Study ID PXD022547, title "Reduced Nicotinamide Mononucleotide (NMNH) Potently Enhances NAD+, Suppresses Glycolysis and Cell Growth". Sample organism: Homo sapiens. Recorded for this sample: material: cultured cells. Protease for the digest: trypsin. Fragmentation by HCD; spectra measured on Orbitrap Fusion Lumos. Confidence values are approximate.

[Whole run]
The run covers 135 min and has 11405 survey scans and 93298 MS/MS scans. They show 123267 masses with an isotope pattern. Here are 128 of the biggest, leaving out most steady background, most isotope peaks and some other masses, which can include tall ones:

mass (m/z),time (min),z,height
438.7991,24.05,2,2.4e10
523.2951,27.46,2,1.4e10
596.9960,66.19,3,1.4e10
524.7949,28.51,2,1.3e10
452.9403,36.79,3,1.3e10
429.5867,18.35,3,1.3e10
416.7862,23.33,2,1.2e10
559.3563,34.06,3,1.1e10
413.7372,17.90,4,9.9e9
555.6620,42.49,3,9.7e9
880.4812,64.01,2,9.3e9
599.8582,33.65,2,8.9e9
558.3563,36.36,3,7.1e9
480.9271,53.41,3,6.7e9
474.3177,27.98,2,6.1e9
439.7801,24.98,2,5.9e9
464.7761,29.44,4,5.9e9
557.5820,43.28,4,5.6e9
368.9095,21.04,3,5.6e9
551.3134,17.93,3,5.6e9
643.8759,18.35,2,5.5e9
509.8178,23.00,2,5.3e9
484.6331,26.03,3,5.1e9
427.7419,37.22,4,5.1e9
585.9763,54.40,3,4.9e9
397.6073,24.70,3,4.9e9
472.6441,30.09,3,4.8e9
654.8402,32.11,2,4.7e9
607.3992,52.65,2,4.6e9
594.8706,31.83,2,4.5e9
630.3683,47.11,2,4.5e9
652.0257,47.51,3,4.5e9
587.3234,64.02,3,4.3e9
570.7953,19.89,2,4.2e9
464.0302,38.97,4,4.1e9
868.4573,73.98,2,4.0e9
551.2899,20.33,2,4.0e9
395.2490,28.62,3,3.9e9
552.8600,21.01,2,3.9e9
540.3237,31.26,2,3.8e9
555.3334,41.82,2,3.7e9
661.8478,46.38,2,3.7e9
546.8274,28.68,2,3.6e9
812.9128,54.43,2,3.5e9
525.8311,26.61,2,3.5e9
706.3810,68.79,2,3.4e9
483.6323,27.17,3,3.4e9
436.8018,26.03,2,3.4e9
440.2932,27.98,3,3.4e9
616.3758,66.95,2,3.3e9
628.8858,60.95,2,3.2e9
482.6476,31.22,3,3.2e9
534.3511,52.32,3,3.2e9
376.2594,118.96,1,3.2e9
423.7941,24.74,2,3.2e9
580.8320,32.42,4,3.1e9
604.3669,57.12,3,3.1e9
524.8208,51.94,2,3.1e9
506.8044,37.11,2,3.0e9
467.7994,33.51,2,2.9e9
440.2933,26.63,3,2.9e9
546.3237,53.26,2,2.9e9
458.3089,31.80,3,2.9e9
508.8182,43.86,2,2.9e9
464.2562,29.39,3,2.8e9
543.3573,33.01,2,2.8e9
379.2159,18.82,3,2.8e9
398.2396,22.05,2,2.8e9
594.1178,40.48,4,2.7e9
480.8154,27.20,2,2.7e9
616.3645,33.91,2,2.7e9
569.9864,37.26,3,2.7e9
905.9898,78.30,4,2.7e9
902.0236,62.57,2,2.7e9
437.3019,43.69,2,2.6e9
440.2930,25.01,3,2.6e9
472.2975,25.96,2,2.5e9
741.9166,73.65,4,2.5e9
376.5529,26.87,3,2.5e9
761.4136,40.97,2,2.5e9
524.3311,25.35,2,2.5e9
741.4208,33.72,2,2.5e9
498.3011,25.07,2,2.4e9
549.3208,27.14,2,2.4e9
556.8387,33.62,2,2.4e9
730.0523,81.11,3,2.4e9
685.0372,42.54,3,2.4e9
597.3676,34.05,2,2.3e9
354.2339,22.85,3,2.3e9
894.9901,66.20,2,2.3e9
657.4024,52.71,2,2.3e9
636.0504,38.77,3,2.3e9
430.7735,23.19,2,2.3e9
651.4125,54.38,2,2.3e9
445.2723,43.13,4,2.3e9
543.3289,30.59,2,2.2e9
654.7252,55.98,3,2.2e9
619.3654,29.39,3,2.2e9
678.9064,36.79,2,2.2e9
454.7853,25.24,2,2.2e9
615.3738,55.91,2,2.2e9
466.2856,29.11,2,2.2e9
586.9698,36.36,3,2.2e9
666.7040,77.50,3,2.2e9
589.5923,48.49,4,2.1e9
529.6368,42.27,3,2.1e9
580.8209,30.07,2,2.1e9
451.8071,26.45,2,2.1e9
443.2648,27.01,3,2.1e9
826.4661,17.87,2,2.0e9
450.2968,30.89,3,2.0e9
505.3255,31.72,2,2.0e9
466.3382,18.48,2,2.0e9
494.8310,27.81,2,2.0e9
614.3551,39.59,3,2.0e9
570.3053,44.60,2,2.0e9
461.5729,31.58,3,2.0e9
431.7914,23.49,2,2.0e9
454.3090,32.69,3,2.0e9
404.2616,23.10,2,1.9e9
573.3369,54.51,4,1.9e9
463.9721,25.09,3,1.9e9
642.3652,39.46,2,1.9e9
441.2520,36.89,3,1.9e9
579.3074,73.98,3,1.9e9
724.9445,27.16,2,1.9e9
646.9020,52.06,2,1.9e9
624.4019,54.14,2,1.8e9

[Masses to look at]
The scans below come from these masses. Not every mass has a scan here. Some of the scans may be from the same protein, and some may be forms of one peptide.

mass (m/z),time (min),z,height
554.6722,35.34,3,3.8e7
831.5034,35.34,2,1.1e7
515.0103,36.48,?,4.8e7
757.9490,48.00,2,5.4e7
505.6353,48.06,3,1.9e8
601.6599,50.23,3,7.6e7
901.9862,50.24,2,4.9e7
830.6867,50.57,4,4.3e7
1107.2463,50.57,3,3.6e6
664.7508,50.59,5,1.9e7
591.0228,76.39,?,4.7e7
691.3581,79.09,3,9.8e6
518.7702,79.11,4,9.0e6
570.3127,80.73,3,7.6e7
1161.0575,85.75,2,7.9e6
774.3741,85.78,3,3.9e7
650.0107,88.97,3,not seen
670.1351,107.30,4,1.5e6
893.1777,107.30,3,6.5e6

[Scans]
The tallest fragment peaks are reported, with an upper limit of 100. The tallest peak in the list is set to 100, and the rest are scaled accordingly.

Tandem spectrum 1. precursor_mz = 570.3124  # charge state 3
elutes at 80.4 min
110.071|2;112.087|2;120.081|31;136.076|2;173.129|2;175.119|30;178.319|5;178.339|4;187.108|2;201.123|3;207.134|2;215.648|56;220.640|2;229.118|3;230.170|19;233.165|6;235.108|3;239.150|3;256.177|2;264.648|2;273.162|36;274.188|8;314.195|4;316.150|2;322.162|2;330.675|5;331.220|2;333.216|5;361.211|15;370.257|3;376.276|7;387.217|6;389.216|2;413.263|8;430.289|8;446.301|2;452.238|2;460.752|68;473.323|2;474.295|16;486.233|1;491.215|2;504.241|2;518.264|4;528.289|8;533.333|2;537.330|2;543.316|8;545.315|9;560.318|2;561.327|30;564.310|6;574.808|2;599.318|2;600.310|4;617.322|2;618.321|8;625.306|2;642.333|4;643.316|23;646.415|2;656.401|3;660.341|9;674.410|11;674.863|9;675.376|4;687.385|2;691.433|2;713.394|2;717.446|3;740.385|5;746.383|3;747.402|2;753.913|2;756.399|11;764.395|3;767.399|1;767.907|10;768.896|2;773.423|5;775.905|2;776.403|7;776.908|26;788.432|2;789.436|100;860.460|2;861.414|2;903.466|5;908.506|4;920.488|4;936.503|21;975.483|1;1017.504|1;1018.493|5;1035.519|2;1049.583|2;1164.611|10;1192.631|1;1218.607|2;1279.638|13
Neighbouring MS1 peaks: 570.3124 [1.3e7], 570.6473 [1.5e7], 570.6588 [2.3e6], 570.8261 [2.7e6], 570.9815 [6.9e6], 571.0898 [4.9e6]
Assignments: 789.436 = b5, 460.752 = y7^2, 215.648 = y3^2, 273.162 = y4^2, 120.081 = F immonium, 175.119 = y1, 561.327 = b3, 643.316 = y5-NH3, 936.503 = b6, 230.170 = whole tag, 474.295 = b2, 361.211 = b1, 1279.638 = b9, 756.399 = y6-NH3, 674.410 = b4, 767.907 = b11^2, 1164.611 = b8, 660.341 = y5, 545.315 = y4, 674.863 = y11^2, 543.316 = b3-H2O, 430.289 = y3, 413.263 = y3-NH3, 528.289 = y4-NH3, 618.321 = y10^2, 564.310 = precursor-H2O^3, 387.217 = y6^2, 330.675 = y5^2, 903.466 = y7-NH3, 1018.493 = y8-NH3, 333.216 = a1, 773.423 = y6, 518.264 = y8^2, 920.488 = y7, 642.333 = y5-H2O, 908.506 = a6, 314.195 = y2-NH3, 229.118 = internal LD, 656.401 = b4-H2O, 201.123 = internal LS, 1035.519 = y8, 1049.583 = b7, 533.333 = a3, 574.808 = y9^2, 173.129 = internal LS-CO, 112.087 = R-NH3 immonium, 264.648 = y4-NH3^2, 331.220 = y2, 207.134 = y3-NH3^2, 446.301 = a2, 646.415 = a4, 452.238 = y7-NH3^2, 1218.607 = y10-NH3, 316.150 = internal SLD, 322.162 = y5-NH3^2, 491.215 = internal DFLD, 256.177 = internal VR, 486.233 = internal DDVR, 1017.504 = y8-H2O
Candidate sequences:
#1 [TMT6plex]-MLSLDFLDDVRR - 0.99
From: Signal peptidase complex catalytic subunit SEC11A (SEC11A, P67812)

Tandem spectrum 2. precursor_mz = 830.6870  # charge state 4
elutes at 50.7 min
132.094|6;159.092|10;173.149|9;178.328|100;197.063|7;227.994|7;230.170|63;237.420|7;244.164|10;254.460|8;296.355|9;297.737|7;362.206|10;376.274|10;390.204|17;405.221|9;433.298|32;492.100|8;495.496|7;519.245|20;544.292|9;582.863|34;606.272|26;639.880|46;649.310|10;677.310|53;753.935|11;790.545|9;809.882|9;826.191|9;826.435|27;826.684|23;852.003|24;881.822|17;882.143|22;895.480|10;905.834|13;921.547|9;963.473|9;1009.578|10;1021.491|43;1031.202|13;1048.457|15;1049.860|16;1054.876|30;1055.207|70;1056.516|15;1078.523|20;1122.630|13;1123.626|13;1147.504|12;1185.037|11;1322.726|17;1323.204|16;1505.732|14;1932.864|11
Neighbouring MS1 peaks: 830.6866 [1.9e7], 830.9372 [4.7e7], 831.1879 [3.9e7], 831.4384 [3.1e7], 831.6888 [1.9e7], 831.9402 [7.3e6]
Assignments: 230.170 = whole tag, 677.310 = b4, 639.880 = y7^2, 1021.491 = b16^2, 582.863 = y6^2, 433.298 = y2, 826.435 = precursor-NH3^4, 606.272 = b3, 852.003 = y11^2, 826.684 = precursor-NH3^4 iso1, 519.245 = b2, 1078.523 = b17^2, 390.204 = b1, 881.822 = y19^3, 1048.457 = b8, 1147.504 = b9, 753.935 = y9^2, 159.092 = W immonium, 362.206 = a1, 376.274 = y1, 921.547 = y12-NH3^2, 790.545 = y3, 826.191 = precursor-H2O^4
Candidate sequences:
#1 [TMT6plex]-C[Carbamidomethyl]ESAPGC[Carbamidomethyl]GVWQRPVIDNPNYK[TMT6plex]GK[TMT6plex] - 0.99
From: Calnexin (CANX, P27824)

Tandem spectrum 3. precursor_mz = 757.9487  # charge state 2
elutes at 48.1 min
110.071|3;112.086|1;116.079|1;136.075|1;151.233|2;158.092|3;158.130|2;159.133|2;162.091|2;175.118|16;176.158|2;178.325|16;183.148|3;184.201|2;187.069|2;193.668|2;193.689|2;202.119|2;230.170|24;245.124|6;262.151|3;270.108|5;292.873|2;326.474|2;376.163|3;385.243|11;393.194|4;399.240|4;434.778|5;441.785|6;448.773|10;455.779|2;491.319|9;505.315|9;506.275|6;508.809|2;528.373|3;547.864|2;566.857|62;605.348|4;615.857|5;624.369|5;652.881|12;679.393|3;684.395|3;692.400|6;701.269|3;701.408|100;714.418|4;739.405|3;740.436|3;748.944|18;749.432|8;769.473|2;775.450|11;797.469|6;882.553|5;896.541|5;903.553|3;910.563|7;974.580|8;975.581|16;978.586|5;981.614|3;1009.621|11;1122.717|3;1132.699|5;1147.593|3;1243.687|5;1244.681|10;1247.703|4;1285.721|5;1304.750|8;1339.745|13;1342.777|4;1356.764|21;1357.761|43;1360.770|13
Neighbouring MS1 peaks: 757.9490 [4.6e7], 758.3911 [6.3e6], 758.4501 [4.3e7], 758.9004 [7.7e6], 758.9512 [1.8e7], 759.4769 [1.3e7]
Assignments: 701.408 = y11^2, 566.857 = y8^2, 230.170 = whole tag, 748.944 = precursor-H2O^2, 175.118 = y1, 652.881 = y10^2, 775.450 = y7, 1009.621 = b8, 505.315 = b8^2, 1304.750 = y10, 749.432 = precursor-NH3^2, 910.563 = b7, 797.469 = b6, 245.124 = y2-NH3, 506.275 = y4, 692.400 = y11-H2O^2, 624.369 = y9^2, 270.108 = internal PGD, 1132.699 = y8, 615.857 = y9-NH3^2, 605.348 = y5, 399.240 = b6^2, 393.194 = y3, 262.151 = y2, 183.148 = a2, 376.163 = y3-NH3, 1122.717 = b9, 528.373 = internal K[TMT6plex]GL, 158.092 = y1-NH3, 455.779 = b7^2, 769.473 = a6, 112.086 = R-NH3 immonium
Candidate sequences:
#1 LPGDK[TMT6plex]GLVLMSR - 0.99
From: Calnexin (CANX, P27824)

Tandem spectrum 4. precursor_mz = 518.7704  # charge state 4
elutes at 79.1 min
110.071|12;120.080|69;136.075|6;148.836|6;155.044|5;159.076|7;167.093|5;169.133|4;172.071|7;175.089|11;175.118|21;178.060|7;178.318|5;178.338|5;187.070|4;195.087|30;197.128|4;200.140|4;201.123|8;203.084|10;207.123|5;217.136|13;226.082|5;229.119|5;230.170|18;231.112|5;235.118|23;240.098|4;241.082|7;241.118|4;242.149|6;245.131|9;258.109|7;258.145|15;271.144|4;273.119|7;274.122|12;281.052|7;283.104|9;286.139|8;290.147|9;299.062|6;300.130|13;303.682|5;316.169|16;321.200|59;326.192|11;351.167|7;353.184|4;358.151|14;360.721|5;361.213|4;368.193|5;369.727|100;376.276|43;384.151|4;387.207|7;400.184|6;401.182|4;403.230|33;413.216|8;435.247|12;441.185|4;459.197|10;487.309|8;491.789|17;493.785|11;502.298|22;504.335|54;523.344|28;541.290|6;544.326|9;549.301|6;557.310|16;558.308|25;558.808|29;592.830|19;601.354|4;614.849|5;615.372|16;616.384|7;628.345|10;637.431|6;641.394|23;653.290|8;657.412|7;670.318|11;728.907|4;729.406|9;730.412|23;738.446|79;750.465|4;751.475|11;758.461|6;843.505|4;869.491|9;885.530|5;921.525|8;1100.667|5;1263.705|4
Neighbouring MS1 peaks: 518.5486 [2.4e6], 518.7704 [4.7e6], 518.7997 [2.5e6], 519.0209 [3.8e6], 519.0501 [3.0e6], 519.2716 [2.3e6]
Assignments: 369.727 = y4^2, 738.446 = y4, 120.080 = F immonium, 321.200 = y3^2, 504.335 = y2, 376.276 = y1, 235.118 = internal PH, 641.394 = y3, 592.830 = y8^2, 230.170 = whole tag, 491.789 = y6^2, 557.310 = y7^2, 316.169 = internal AML, 300.130 = b3, 217.136 = internal ML-CO, 110.071 = H immonium, 274.122 = internal AAM, 435.247 = y5^2, 175.089 = internal AM-CO, 670.318 = b6, 628.345 = y9^2, 203.084 = internal AM, 245.131 = internal ML, 869.491 = y5, 283.104 = b3-NH3, 487.309 = y2-NH3, 413.216 = b4, 653.290 = b6-NH3, 258.109 = internal QE, 387.207 = internal AAML, 172.071 = b2, 242.149 = internal QL, 207.123 = internal PH-CO, 155.044 = b2-NH3, 361.213 = y4-NH3^2, 240.098 = internal QE-H2O
Candidate sequences:
#1 GNQLQEFAAMLMPHQK[TMT6plex] - 0.99
From: COP9 signalosome complex subunit 4 (COPS4, Q9BT78)

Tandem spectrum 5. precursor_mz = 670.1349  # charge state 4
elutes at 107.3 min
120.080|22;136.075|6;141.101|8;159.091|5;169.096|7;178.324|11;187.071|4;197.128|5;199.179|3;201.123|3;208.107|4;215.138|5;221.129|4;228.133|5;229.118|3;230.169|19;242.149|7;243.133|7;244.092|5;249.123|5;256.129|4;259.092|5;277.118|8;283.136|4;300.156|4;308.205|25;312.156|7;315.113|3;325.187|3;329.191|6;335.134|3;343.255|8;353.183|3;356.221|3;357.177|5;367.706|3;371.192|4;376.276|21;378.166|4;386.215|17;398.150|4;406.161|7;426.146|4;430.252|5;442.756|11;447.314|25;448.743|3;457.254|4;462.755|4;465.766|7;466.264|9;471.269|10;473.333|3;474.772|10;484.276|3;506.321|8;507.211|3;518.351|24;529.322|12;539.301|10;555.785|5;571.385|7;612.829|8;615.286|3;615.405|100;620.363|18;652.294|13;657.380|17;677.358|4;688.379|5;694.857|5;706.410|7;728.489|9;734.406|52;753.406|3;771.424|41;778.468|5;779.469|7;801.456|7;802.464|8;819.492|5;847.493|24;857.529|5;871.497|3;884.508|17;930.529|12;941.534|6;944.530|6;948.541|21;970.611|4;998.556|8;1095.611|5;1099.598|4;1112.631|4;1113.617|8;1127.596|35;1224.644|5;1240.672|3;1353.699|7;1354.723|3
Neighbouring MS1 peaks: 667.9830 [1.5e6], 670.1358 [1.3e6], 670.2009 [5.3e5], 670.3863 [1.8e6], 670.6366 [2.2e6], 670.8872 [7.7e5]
Assignments: 615.405 = y4, 734.406 = b4, 308.205 = y4^2, 447.314 = y2, 518.351 = y3, 847.493 = b5, 120.080 = F immonium, 376.276 = y1, 948.541 = b6, 230.169 = whole tag, 620.363 = b3, 930.529 = b6-H2O, 728.489 = y5, 141.101 = internal PA-CO, 343.255 = b1, 506.321 = b2, 277.118 = internal FE, 406.161 = internal FEE, 1353.699 = b9, 242.149 = internal LGA, 243.133 = internal EL, 169.096 = internal PA, 706.410 = a4, 136.075 = Y immonium, 249.123 = internal TF, 1095.611 = b7, 215.138 = internal IT, 228.133 = internal NI, 259.092 = internal EE, 857.529 = y6, 1224.644 = b8, 819.492 = a5, 197.128 = internal IT-H2O, 300.156 = internal ELG, 221.129 = internal TF-CO, 970.611 = y7, 371.192 = internal ELGA, 378.166 = internal TFE, 356.221 = internal LLE, 507.211 = internal TFEE
Candidate sequences:
#1 [TMT6plex]-LYNNITFEELGALLEIPAAK[TMT6plex] - 0.99
From: COP9 signalosome complex subunit 4 (COPS4, Q9BT78)

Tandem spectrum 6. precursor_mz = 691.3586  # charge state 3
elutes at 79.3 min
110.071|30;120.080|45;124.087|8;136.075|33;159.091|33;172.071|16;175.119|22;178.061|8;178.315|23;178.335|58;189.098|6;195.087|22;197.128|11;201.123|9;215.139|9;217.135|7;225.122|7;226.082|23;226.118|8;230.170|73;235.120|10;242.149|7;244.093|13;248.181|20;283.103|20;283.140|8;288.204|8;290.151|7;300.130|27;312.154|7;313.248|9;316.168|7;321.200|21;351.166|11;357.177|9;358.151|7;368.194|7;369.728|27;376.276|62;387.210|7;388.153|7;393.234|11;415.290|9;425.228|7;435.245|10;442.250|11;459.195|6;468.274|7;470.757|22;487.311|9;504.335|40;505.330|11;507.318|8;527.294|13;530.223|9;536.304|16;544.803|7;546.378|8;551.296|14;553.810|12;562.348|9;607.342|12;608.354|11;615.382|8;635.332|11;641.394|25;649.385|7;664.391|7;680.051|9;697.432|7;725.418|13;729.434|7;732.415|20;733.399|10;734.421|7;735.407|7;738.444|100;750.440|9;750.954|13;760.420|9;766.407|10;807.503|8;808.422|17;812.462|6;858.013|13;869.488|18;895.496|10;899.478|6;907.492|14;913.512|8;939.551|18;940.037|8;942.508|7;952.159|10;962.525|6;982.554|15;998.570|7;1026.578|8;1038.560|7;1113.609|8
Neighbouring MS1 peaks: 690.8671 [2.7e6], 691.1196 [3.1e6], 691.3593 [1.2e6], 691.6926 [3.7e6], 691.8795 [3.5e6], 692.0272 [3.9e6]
Same neutral mass as scan 4, at another charge and at about the same time. Shared peaks include that scan's y1, y2, y3, y3^2, y4, y4^2, y5 and y5^2.
Assignments: 738.444 = y4, 230.170 = whole tag, 376.276 = y1, 120.080 = F immonium, 504.335 = y2, 110.071 = H immonium, 369.728 = y4^2, 300.130 = b3, 641.394 = y3, 321.200 = y3^2, 283.103 = b3-NH3, 869.488 = y5, 172.071 = b2, 766.407 = y11^2, 435.245 = y5^2, 487.311 = y2-NH3, 1113.609 = y7, 290.151 = internal FAA, 316.168 = internal AML
Candidate sequences:
#1 GNQLQEFAAMLMPHQK[TMT6plex] - 0.99
From: COP9 signalosome complex subunit 4 (COPS4, Q9BT78)

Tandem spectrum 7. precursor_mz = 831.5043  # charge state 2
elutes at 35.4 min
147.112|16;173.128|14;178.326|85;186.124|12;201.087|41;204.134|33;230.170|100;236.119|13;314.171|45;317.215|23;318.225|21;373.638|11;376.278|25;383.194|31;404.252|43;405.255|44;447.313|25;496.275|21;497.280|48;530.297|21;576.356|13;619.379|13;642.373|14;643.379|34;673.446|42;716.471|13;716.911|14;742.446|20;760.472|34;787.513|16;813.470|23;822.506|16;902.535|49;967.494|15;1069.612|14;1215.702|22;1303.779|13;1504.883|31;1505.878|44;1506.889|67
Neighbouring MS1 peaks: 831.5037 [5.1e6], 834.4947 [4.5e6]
Assignments: 230.170 = whole tag, 902.535 = b4, 314.171 = internal ALE, 760.472 = y5, 447.313 = y2, 376.278 = y1, 1215.702 = b7, 822.506 = precursor-H2O^2, 787.513 = b3, 576.356 = y3, 716.471 = b2
Candidate sequences:
#1 [TMT6plex]-EK[TMT6plex]ADALEAK[TMT6plex] - 0.99
From: Bromodomain adjacent to zinc finger domain protein 1A (BAZ1A, Q9NRL2)

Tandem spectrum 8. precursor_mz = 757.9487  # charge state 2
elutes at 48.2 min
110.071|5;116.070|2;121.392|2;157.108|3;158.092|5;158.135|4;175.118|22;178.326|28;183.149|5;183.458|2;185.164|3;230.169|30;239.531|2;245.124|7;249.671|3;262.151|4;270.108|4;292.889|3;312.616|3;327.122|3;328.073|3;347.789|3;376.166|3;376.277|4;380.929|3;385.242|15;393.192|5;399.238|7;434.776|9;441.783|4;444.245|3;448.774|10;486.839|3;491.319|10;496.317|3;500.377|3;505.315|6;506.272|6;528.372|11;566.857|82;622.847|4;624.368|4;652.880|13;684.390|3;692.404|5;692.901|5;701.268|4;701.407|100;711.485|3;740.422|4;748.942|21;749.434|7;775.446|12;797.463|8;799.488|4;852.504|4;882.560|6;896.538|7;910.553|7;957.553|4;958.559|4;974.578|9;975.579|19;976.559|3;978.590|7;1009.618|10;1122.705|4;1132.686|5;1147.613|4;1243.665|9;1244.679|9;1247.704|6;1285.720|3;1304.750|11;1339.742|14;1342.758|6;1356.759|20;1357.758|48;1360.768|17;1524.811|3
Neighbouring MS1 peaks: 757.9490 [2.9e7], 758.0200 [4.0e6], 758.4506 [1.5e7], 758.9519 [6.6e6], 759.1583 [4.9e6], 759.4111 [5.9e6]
Same precursor as scan 3 and at about the same time. Recurring here: scan 3's y3, y4, y7, y8^2, y9^2, y10, y10^2 and y11^2.
Assignments: 701.407 = y11^2, 566.857 = y8^2, 230.169 = whole tag, 175.118 = y1, 748.942 = precursor-H2O^2, 652.880 = y10^2, 775.446 = y7, 1304.750 = y10, 528.372 = internal K[TMT6plex]GL, 1009.618 = b8, 797.463 = b6, 245.124 = y2-NH3, 399.238 = b6^2, 749.434 = precursor-NH3^2, 910.553 = b7, 506.272 = y4, 505.315 = b8^2, 882.560 = a7, 692.901 = y11-NH3^2, 183.149 = a2, 393.192 = y3, 158.092 = y1-NH3, 692.404 = y11-H2O^2, 1122.705 = b9, 624.368 = y9^2, 270.108 = internal PGD, 262.151 = y2, 376.166 = y3-NH3, 684.390 = internal PGDK[TMT6plex]G, 157.108 = y1-H2O
Candidate sequences:
#1 LPGDK[TMT6plex]GLVLMSR - 0.99
From: Calnexin (CANX, P27824)

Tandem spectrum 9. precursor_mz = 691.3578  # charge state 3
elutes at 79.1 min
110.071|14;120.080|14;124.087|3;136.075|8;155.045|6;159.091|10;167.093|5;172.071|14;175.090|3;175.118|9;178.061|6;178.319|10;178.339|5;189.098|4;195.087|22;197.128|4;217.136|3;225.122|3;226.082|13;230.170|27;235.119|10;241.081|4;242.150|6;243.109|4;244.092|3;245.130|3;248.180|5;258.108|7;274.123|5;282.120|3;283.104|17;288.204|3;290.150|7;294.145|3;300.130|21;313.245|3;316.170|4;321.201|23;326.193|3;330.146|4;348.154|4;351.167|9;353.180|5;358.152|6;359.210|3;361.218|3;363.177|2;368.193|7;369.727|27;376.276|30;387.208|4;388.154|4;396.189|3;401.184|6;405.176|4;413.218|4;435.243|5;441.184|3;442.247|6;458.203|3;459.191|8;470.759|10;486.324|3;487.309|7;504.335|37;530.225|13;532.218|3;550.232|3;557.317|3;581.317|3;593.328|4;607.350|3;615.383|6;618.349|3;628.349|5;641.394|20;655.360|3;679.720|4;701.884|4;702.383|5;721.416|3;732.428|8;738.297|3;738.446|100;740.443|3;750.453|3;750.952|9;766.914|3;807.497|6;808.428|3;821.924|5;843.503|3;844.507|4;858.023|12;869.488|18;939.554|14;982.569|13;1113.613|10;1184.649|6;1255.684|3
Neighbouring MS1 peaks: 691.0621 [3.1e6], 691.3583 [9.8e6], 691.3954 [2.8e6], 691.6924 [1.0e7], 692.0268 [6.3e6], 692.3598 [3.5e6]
The same neutral mass as scan 4, in a different charge state and at about the same time. The peaks in common include that scan's y2, y3, y3^2, y4, y4^2, y5, y5^2 and y9^2.
Assignments: 738.446 = y4, 504.335 = y2, 376.276 = y1, 369.727 = y4^2, 230.170 = whole tag, 321.201 = y3^2, 300.130 = b3, 641.394 = y3, 869.488 = y5, 283.104 = b3-NH3, 120.080 = F immonium, 110.071 = H immonium, 172.071 = b2, 982.569 = y6, 235.119 = internal PH, 1113.613 = y7, 290.150 = internal FAA, 258.108 = internal QE, 487.309 = y2-NH3, 155.045 = b2-NH3, 242.150 = internal QL, 1184.649 = y8, 702.383 = y10^2 iso1, 274.123 = internal AAM, 628.349 = y9^2, 821.924 = y12-NH3^2, 435.243 = y5^2, 330.146 = internal EFA-H2O, 348.154 = internal EFA, 405.176 = internal QEF, 316.170 = internal AML, 413.218 = b4, 387.208 = internal AAML, 701.884 = y10^2, 243.109 = internal NQ, 721.416 = y4-NH3, 1255.684 = y9, 282.120 = b3-H2O, 361.218 = y4-NH3^2, 217.136 = internal ML-CO, 396.189 = b4-NH3, 486.324 = y2-H2O, 245.130 = internal ML, 363.177 = internal PHQ
Candidate sequences:
#1 GNQLQEFAAMLMPHQK[TMT6plex] - 0.99
From: COP9 signalosome complex subunit 4 (COPS4, Q9BT78)

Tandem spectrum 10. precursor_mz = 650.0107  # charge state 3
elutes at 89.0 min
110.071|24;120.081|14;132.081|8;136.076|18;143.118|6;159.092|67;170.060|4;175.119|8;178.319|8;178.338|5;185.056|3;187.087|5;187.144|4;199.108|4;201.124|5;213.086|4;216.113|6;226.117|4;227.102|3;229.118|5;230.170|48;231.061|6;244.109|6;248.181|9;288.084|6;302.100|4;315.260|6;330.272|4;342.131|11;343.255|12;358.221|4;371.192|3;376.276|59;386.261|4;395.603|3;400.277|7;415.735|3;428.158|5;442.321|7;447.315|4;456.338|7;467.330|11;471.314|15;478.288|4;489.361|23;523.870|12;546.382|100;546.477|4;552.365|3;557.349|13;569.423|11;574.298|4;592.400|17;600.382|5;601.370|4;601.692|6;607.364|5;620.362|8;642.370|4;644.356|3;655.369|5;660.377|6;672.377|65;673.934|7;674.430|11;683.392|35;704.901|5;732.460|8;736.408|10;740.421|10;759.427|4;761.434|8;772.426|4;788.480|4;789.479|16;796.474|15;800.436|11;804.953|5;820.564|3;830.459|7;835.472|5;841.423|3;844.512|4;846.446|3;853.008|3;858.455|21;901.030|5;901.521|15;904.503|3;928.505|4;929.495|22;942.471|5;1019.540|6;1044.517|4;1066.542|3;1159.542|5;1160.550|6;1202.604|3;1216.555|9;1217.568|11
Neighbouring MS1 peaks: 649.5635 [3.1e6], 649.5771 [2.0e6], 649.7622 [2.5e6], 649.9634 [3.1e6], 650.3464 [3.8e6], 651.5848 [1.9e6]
Assignments: 546.382 = y3, 159.092 = W immonium, 672.377 = b4, 376.276 = y1, 230.170 = whole tag, 489.361 = y2, 929.495 = b6, 858.455 = b5, 789.479 = y5, 557.349 = b3, 343.255 = b1, 1217.568 = b9 iso1, 1216.555 = b9, 732.460 = y4, 442.321 = b2, 830.459 = a5, 288.084 = internal N[Deamidated]DG, 231.061 = internal DD, 244.109 = internal GW, 216.113 = internal GW-CO, 1019.540 = y7, 1160.550 = b8 iso1, 315.260 = a1, 1159.542 = b8, 358.221 = y4-NH3^2, 302.100 = internal AN[Deamidated]D, 1044.517 = b7, 904.503 = y6
Candidate sequences:
#1 [TMT6plex]-IVDDWAN[Deamidated]DGWGLK[TMT6plex] - 0.99
From: Calnexin (CANX, P27824)

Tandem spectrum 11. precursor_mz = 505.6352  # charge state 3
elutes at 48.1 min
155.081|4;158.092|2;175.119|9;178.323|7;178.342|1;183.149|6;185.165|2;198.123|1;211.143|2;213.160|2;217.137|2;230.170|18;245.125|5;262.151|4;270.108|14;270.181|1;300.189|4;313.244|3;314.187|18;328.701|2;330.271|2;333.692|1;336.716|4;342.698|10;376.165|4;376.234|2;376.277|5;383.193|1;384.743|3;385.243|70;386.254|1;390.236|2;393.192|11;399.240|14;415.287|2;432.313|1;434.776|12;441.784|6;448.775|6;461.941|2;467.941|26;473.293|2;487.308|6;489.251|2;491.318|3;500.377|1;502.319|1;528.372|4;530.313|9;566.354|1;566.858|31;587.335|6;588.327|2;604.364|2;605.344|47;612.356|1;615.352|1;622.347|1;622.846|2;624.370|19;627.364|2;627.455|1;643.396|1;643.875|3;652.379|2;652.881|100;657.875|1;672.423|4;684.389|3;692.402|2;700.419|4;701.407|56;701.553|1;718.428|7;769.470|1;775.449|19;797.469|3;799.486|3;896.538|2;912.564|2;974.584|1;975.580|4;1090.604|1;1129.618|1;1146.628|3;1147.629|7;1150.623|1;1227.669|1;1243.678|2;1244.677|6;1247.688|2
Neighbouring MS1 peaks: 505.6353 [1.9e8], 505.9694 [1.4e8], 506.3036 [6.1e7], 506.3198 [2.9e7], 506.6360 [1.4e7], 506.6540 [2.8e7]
Same neutral mass as scan 3, at another charge and at about the same time. The peaks in common include scan 3's y2, y3, y5, y7, y8^2, y9^2, y10^2 and y11^2.
Assignments: 652.881 = y10^2, 701.407 = y11^2, 605.344 = y5, 566.858 = y8^2, 467.941 = y11^3, 624.370 = y9^2, 775.449 = y7, 230.170 = whole tag, 399.240 = b6^2, 270.108 = internal PGD, 393.192 = y3, 530.313 = internal GDK[TMT6plex], 175.119 = y1, 718.428 = y6, 587.335 = y5-H2O, 183.149 = a2, 245.125 = y2-NH3, 376.165 = y3-NH3, 528.372 = internal K[TMT6plex]GL, 700.419 = y6-H2O, 155.081 = internal PG, 262.151 = y2, 797.469 = b6, 643.875 = y10-H2O^2, 684.389 = internal PGDK[TMT6plex]G, 415.287 = internal K[TMT6plex]G, 692.402 = y11-H2O^2, 627.364 = internal PGDK[TMT6plex], 158.092 = y1-NH3, 211.143 = b2, 489.251 = y4-NH3, 185.165 = internal LV-CO, 213.160 = internal LV, 390.236 = b6-H2O^2, 473.293 = internal DK[TMT6plex], 643.396 = internal DK[TMT6plex]GL, 270.181 = internal GLV, 383.193 = b4
Candidate sequences:
#1 LPGDK[TMT6plex]GLVLMSR - 0.99
From: Calnexin (CANX, P27824)

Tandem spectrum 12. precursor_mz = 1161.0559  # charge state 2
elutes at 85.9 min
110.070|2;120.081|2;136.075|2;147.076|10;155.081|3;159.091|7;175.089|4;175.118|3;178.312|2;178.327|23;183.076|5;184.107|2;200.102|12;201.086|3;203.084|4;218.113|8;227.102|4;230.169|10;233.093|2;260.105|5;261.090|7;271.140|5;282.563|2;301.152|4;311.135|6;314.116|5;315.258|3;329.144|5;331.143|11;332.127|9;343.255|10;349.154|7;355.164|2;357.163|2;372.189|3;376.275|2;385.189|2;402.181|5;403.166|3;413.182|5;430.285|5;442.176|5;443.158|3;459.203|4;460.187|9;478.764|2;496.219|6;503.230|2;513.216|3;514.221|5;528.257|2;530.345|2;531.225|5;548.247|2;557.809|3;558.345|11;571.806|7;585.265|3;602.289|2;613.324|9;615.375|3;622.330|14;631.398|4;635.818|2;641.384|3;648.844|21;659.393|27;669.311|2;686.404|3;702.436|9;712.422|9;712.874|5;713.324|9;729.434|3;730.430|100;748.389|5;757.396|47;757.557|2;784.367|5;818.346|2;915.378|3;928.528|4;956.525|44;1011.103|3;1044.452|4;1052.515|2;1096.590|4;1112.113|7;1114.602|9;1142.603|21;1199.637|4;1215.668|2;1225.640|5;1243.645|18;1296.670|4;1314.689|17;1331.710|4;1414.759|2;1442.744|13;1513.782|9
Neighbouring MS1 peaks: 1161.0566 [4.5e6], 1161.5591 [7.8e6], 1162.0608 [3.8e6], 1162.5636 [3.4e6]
Assignments: 730.430 = b5, 956.525 = b7, 659.393 = b4, 1142.603 = b8, 1243.645 = b9, 1314.689 = b10, 1442.744 = b11, 200.102 = y2-H2O, 558.345 = b3, 331.143 = y3-H2O, 230.169 = whole tag, 343.255 = b1, 147.076 = y1, 713.324 = internal PEWTAQ, 460.187 = y4-NH3, 1114.602 = a8, 702.436 = a5, 1513.782 = b12, 332.127 = y3-NH3, 712.422 = b5-H2O, 218.113 = y2, 261.090 = internal ME, 159.091 = W immonium, 349.154 = y3, 311.135 = internal EAQ-H2O, 531.225 = y5-NH3, 413.182 = internal PEW, 430.285 = b2, 260.105 = internal QM, 402.181 = internal AQAM, 329.144 = internal EAQ, 1225.640 = b9-H2O, 271.140 = internal AQA, 227.102 = internal PE, 203.084 = internal AM, 631.398 = a4, 175.089 = internal AM-CO, 1296.670 = b10-H2O, 928.528 = a7, 459.203 = y4-H2O, 301.152 = internal QTA, 201.086 = y2-NH3, 372.189 = internal TAQA, 585.265 = internal PEWTA, 315.258 = a1, 403.166 = internal AMEA, 641.384 = b4-H2O, 548.247 = y5, 530.345 = a3, 1414.759 = a11, 233.093 = internal ME-CO
Candidate sequences:
#1 [TMT6plex]-ISQTAPEWTAQAMEAQMAQ - 0.99
From: COP9 signalosome complex subunit 4 (COPS4, Q9BT78)

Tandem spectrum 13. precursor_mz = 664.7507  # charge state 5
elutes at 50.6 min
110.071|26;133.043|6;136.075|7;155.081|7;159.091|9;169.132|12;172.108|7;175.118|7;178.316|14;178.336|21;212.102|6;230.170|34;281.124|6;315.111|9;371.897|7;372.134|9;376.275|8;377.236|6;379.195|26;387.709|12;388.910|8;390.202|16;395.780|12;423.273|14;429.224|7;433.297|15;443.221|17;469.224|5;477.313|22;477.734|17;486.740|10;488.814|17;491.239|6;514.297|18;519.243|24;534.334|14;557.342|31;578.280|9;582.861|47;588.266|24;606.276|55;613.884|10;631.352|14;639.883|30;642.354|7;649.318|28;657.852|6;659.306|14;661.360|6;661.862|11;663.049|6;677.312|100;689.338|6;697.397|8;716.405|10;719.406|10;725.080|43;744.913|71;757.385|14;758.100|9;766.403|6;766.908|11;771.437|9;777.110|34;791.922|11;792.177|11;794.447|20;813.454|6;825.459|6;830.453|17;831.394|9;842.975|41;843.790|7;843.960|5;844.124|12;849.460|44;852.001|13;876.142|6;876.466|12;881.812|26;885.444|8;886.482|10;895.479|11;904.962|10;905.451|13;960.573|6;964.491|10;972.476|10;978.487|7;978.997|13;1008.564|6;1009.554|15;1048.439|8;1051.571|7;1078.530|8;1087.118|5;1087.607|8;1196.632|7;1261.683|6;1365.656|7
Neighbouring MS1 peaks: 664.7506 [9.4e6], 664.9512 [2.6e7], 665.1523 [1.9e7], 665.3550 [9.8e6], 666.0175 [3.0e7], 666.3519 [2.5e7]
The same neutral mass as scan 2, in a different charge state and at about the same time. The peaks in common include scan 2's b4, b8, y1, y2, y6^2, y7^2, y11^2 and y19^3.
Assignments: 677.312 = b4, 606.276 = b3, 582.861 = y6^2, 849.460 = y18^3, 725.080 = y14^3, 230.170 = whole tag, 777.110 = y16^3, 639.883 = y7^2, 649.318 = a4, 881.812 = y19^3, 519.243 = b2, 588.266 = b3-H2O, 477.313 = y4^2, 830.453 = y17^3, 390.202 = b1, 433.297 = y2, 534.334 = y5^2, 659.306 = b4-H2O, 852.001 = y11^2, 395.780 = y3^2, 758.100 = y15^3, 315.111 = internal PGC[Carbamidomethyl], 372.134 = internal PGC[Carbamidomethyl]G, 831.394 = b6, 578.280 = a3, 159.091 = W immonium, 1048.439 = b8, 376.275 = y1, 388.910 = y6^3, 697.397 = y8^2, 136.075 = Y immonium, 155.081 = internal PG, 133.043 = C(cam) immonium, 663.049 = y13^3, 212.102 = internal NP, 1087.118 = y14^2
Candidate sequences:
#1 [TMT6plex]-C[Carbamidomethyl]ESAPGC[Carbamidomethyl]GVWQRPVIDNPNYK[TMT6plex]GK[TMT6plex] - 0.99
From: Calnexin (CANX, P27824)

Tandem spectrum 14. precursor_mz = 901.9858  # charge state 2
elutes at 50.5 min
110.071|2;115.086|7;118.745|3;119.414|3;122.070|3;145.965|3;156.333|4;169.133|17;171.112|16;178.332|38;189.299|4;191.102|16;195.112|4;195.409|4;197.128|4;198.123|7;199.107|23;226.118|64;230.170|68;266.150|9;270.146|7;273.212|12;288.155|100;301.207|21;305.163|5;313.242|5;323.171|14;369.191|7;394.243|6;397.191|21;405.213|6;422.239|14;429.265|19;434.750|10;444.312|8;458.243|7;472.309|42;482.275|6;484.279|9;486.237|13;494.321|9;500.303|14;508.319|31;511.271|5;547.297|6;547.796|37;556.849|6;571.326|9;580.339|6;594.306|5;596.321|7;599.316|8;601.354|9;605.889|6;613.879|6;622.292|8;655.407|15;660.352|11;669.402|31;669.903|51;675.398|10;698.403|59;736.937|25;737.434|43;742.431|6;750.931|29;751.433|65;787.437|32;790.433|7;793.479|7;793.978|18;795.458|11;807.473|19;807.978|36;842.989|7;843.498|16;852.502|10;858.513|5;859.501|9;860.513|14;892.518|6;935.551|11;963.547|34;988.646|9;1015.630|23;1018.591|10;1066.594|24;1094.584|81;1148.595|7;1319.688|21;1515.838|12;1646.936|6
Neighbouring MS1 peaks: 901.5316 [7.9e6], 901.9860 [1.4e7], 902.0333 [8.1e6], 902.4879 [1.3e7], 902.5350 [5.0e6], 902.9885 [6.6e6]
Assignments: 288.155 = y3, 1094.584 = b9, 230.170 = whole tag, 698.403 = b5, 472.309 = b3, 547.796 = b9^2, 963.547 = b8, 1066.594 = a9, 1319.688 = b11, 397.191 = internal PPAM, 191.102 = y2, 422.239 = internal PQPV, 323.171 = internal PQP, 660.352 = b11^2, 935.551 = a8, 795.458 = b6, 266.150 = internal PPA, 484.279 = y5, 444.312 = a3, 270.146 = y3-H2O, 596.321 = b10^2, 892.518 = b7, 482.275 = b8^2
Candidate sequences:
#1 GGK[TMT6plex]PEPPAMPQPVPTA - 0.99
From: Small ribosomal subunit protein uS3 (RPS3, P23396)

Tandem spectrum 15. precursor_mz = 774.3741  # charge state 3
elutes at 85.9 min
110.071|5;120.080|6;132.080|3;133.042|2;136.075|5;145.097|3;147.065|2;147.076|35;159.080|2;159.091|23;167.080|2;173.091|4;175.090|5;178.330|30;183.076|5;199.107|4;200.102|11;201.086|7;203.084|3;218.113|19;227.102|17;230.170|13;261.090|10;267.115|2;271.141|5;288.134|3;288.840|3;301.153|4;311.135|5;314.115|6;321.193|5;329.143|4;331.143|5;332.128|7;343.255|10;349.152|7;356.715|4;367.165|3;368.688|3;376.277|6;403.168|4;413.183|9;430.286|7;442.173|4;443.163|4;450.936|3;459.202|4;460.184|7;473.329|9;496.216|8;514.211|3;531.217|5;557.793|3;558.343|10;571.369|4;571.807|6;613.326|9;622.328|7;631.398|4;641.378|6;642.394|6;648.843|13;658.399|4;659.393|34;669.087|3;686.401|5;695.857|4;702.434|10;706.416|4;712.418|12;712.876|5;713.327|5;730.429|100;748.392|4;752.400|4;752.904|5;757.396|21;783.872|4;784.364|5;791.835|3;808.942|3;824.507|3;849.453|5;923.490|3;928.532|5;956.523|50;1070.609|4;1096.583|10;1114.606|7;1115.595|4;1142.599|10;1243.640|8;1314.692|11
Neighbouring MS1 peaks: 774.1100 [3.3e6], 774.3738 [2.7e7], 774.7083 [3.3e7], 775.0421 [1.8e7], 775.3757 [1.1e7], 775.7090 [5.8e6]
The same neutral mass as scan 12, in a different charge state and at about the same time. The peaks in common include that scan's b5, b7, b8, b9, b10, y1, y2 and y3.
Assignments: 730.429 = b5, 956.523 = b7, 147.076 = y1, 659.393 = b4, 159.091 = W immonium, 218.113 = y2, 227.102 = internal PE, 230.170 = whole tag, 712.418 = b5-H2O, 1314.692 = b10, 200.102 = y2-H2O, 702.434 = a5, 1142.599 = b8, 343.255 = b1, 558.343 = b3, 261.090 = internal ME, 413.183 = internal PEW, 1243.640 = b9, 332.128 = y3-NH3, 460.184 = y4-NH3, 1114.606 = a8, 201.086 = y2-NH3, 349.152 = y3, 430.286 = b2, 641.378 = b4-H2O, 531.217 = y5-NH3, 331.143 = y3-H2O, 713.327 = internal PEWTAQ, 928.532 = a7, 175.090 = internal AM-CO, 311.135 = internal EAQ-H2O, 271.141 = internal AQA, 301.153 = internal QTA, 631.398 = a4, 173.091 = internal TA, 459.202 = y4-H2O, 329.143 = internal EAQ, 199.107 = internal PE-CO, 145.097 = internal TA-CO, 288.134 = internal WT, 203.084 = internal AM
Candidate sequences:
#1 [TMT6plex]-ISQTAPEWTAQAMEAQMAQ - 0.99
From: COP9 signalosome complex subunit 4 (COPS4, Q9BT78)

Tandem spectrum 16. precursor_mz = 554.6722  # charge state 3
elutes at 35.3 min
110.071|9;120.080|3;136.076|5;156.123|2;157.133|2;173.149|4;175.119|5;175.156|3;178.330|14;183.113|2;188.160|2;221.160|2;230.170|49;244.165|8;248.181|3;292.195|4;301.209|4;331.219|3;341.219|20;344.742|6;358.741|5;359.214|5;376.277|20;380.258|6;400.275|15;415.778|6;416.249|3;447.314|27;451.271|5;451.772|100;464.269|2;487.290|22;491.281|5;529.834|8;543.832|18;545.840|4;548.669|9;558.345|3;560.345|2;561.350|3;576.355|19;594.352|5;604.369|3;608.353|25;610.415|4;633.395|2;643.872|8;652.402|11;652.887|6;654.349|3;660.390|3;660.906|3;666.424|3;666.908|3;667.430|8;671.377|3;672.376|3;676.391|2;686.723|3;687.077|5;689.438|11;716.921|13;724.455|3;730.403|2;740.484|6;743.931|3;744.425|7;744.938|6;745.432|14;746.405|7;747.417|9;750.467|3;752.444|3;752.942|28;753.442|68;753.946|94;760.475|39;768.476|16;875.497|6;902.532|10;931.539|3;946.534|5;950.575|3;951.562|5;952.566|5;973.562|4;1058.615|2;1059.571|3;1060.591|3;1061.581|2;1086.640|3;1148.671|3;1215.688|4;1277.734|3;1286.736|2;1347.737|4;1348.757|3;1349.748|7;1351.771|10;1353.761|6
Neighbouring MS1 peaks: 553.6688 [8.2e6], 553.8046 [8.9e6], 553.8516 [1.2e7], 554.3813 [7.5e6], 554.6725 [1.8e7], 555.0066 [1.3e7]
The same neutral mass as scan 7, at another charge and at about the same time. Shared peaks include that scan's b4, b7, y1, y2, y3 and y5.
Assignments: 451.772 = b4^2, 230.170 = whole tag, 760.475 = y5, 447.314 = y2, 608.353 = b7^2, 487.290 = b5^2, 376.277 = y1, 576.355 = y3, 543.832 = b6^2, 652.402 = y8^2, 689.438 = y4, 902.532 = b4, 548.669 = precursor-H2O^3, 643.872 = b8^2, 875.497 = y6, 946.534 = y7, 358.741 = b2^2, 359.214 = b1, 973.562 = b5, 1215.688 = b7, 331.219 = a1, 558.345 = y3-H2O, 1286.736 = b8
Candidate sequences:
#1 [TMT6plex]-EK[TMT6plex]ADALEAK[TMT6plex] - 0.99
From: Bromodomain adjacent to zinc finger domain protein 1A (BAZ1A, Q9NRL2)

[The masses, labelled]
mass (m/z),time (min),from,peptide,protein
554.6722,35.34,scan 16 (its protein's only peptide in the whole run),[TMT6plex]-EK[TMT6plex]ADALEAK[TMT6plex],BAZ1A (rests on one peptide)
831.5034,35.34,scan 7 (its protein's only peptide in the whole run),[TMT6plex]-EK[TMT6plex]ADALEAK[TMT6plex],BAZ1A (rests on one peptide)
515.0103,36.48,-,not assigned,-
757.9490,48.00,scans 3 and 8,LPGDK[TMT6plex]GLVLMSR,CANX
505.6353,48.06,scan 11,LPGDK[TMT6plex]GLVLMSR,CANX
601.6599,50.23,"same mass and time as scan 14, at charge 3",GGK[TMT6plex]PEPPAMPQPVPTA,RPS3
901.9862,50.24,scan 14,GGK[TMT6plex]PEPPAMPQPVPTA,RPS3
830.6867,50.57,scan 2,[TMT6plex]-C[Carbamidomethyl]ESAPGC[Carbamidomethyl]GVWQRPVIDNPNYK[TMT6plex]GK[TMT6plex],CANX
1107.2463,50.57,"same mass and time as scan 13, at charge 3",[TMT6plex]-C[Carbamidomethyl]ESAPGC[Carbamidomethyl]GVWQRPVIDNPNYK[TMT6plex]GK[TMT6plex],CANX
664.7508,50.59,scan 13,[TMT6plex]-C[Carbamidomethyl]ESAPGC[Carbamidomethyl]GVWQRPVIDNPNYK[TMT6plex]GK[TMT6plex],CANX
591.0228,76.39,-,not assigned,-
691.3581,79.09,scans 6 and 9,GNQLQEFAAMLMPHQK[TMT6plex],COPS4
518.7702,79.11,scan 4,GNQLQEFAAMLMPHQK[TMT6plex],COPS4
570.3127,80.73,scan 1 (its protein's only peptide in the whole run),[TMT6plex]-MLSLDFLDDVRR,SEC11A (rests on one peptide)
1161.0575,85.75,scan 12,[TMT6plex]-ISQTAPEWTAQAMEAQMAQ,COPS4
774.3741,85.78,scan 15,[TMT6plex]-ISQTAPEWTAQAMEAQMAQ,COPS4
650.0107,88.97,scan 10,[TMT6plex]-IVDDWAN[Deamidated]DGWGLK[TMT6plex],CANX
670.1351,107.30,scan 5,[TMT6plex]-LYNNITFEELGALLEIPAAK[TMT6plex],COPS4
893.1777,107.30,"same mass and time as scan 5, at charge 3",[TMT6plex]-LYNNITFEELGALLEIPAAK[TMT6plex],COPS4

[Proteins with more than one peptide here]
- Scans 2, 3, 8, 10, 11 and 13: 3 peptides of Calnexin (CANX, P27824). These scans cover residues 114-125, 360-382 and 446-458 of its 592 residues.
- Scans 4, 5, 6, 9, 12 and 15: 3 peptides of COP9 signalosome complex subunit 4 (COPS4, Q9BT78). These scans cover residues 275-290, 315-334 and 388-406 of its 406 residues.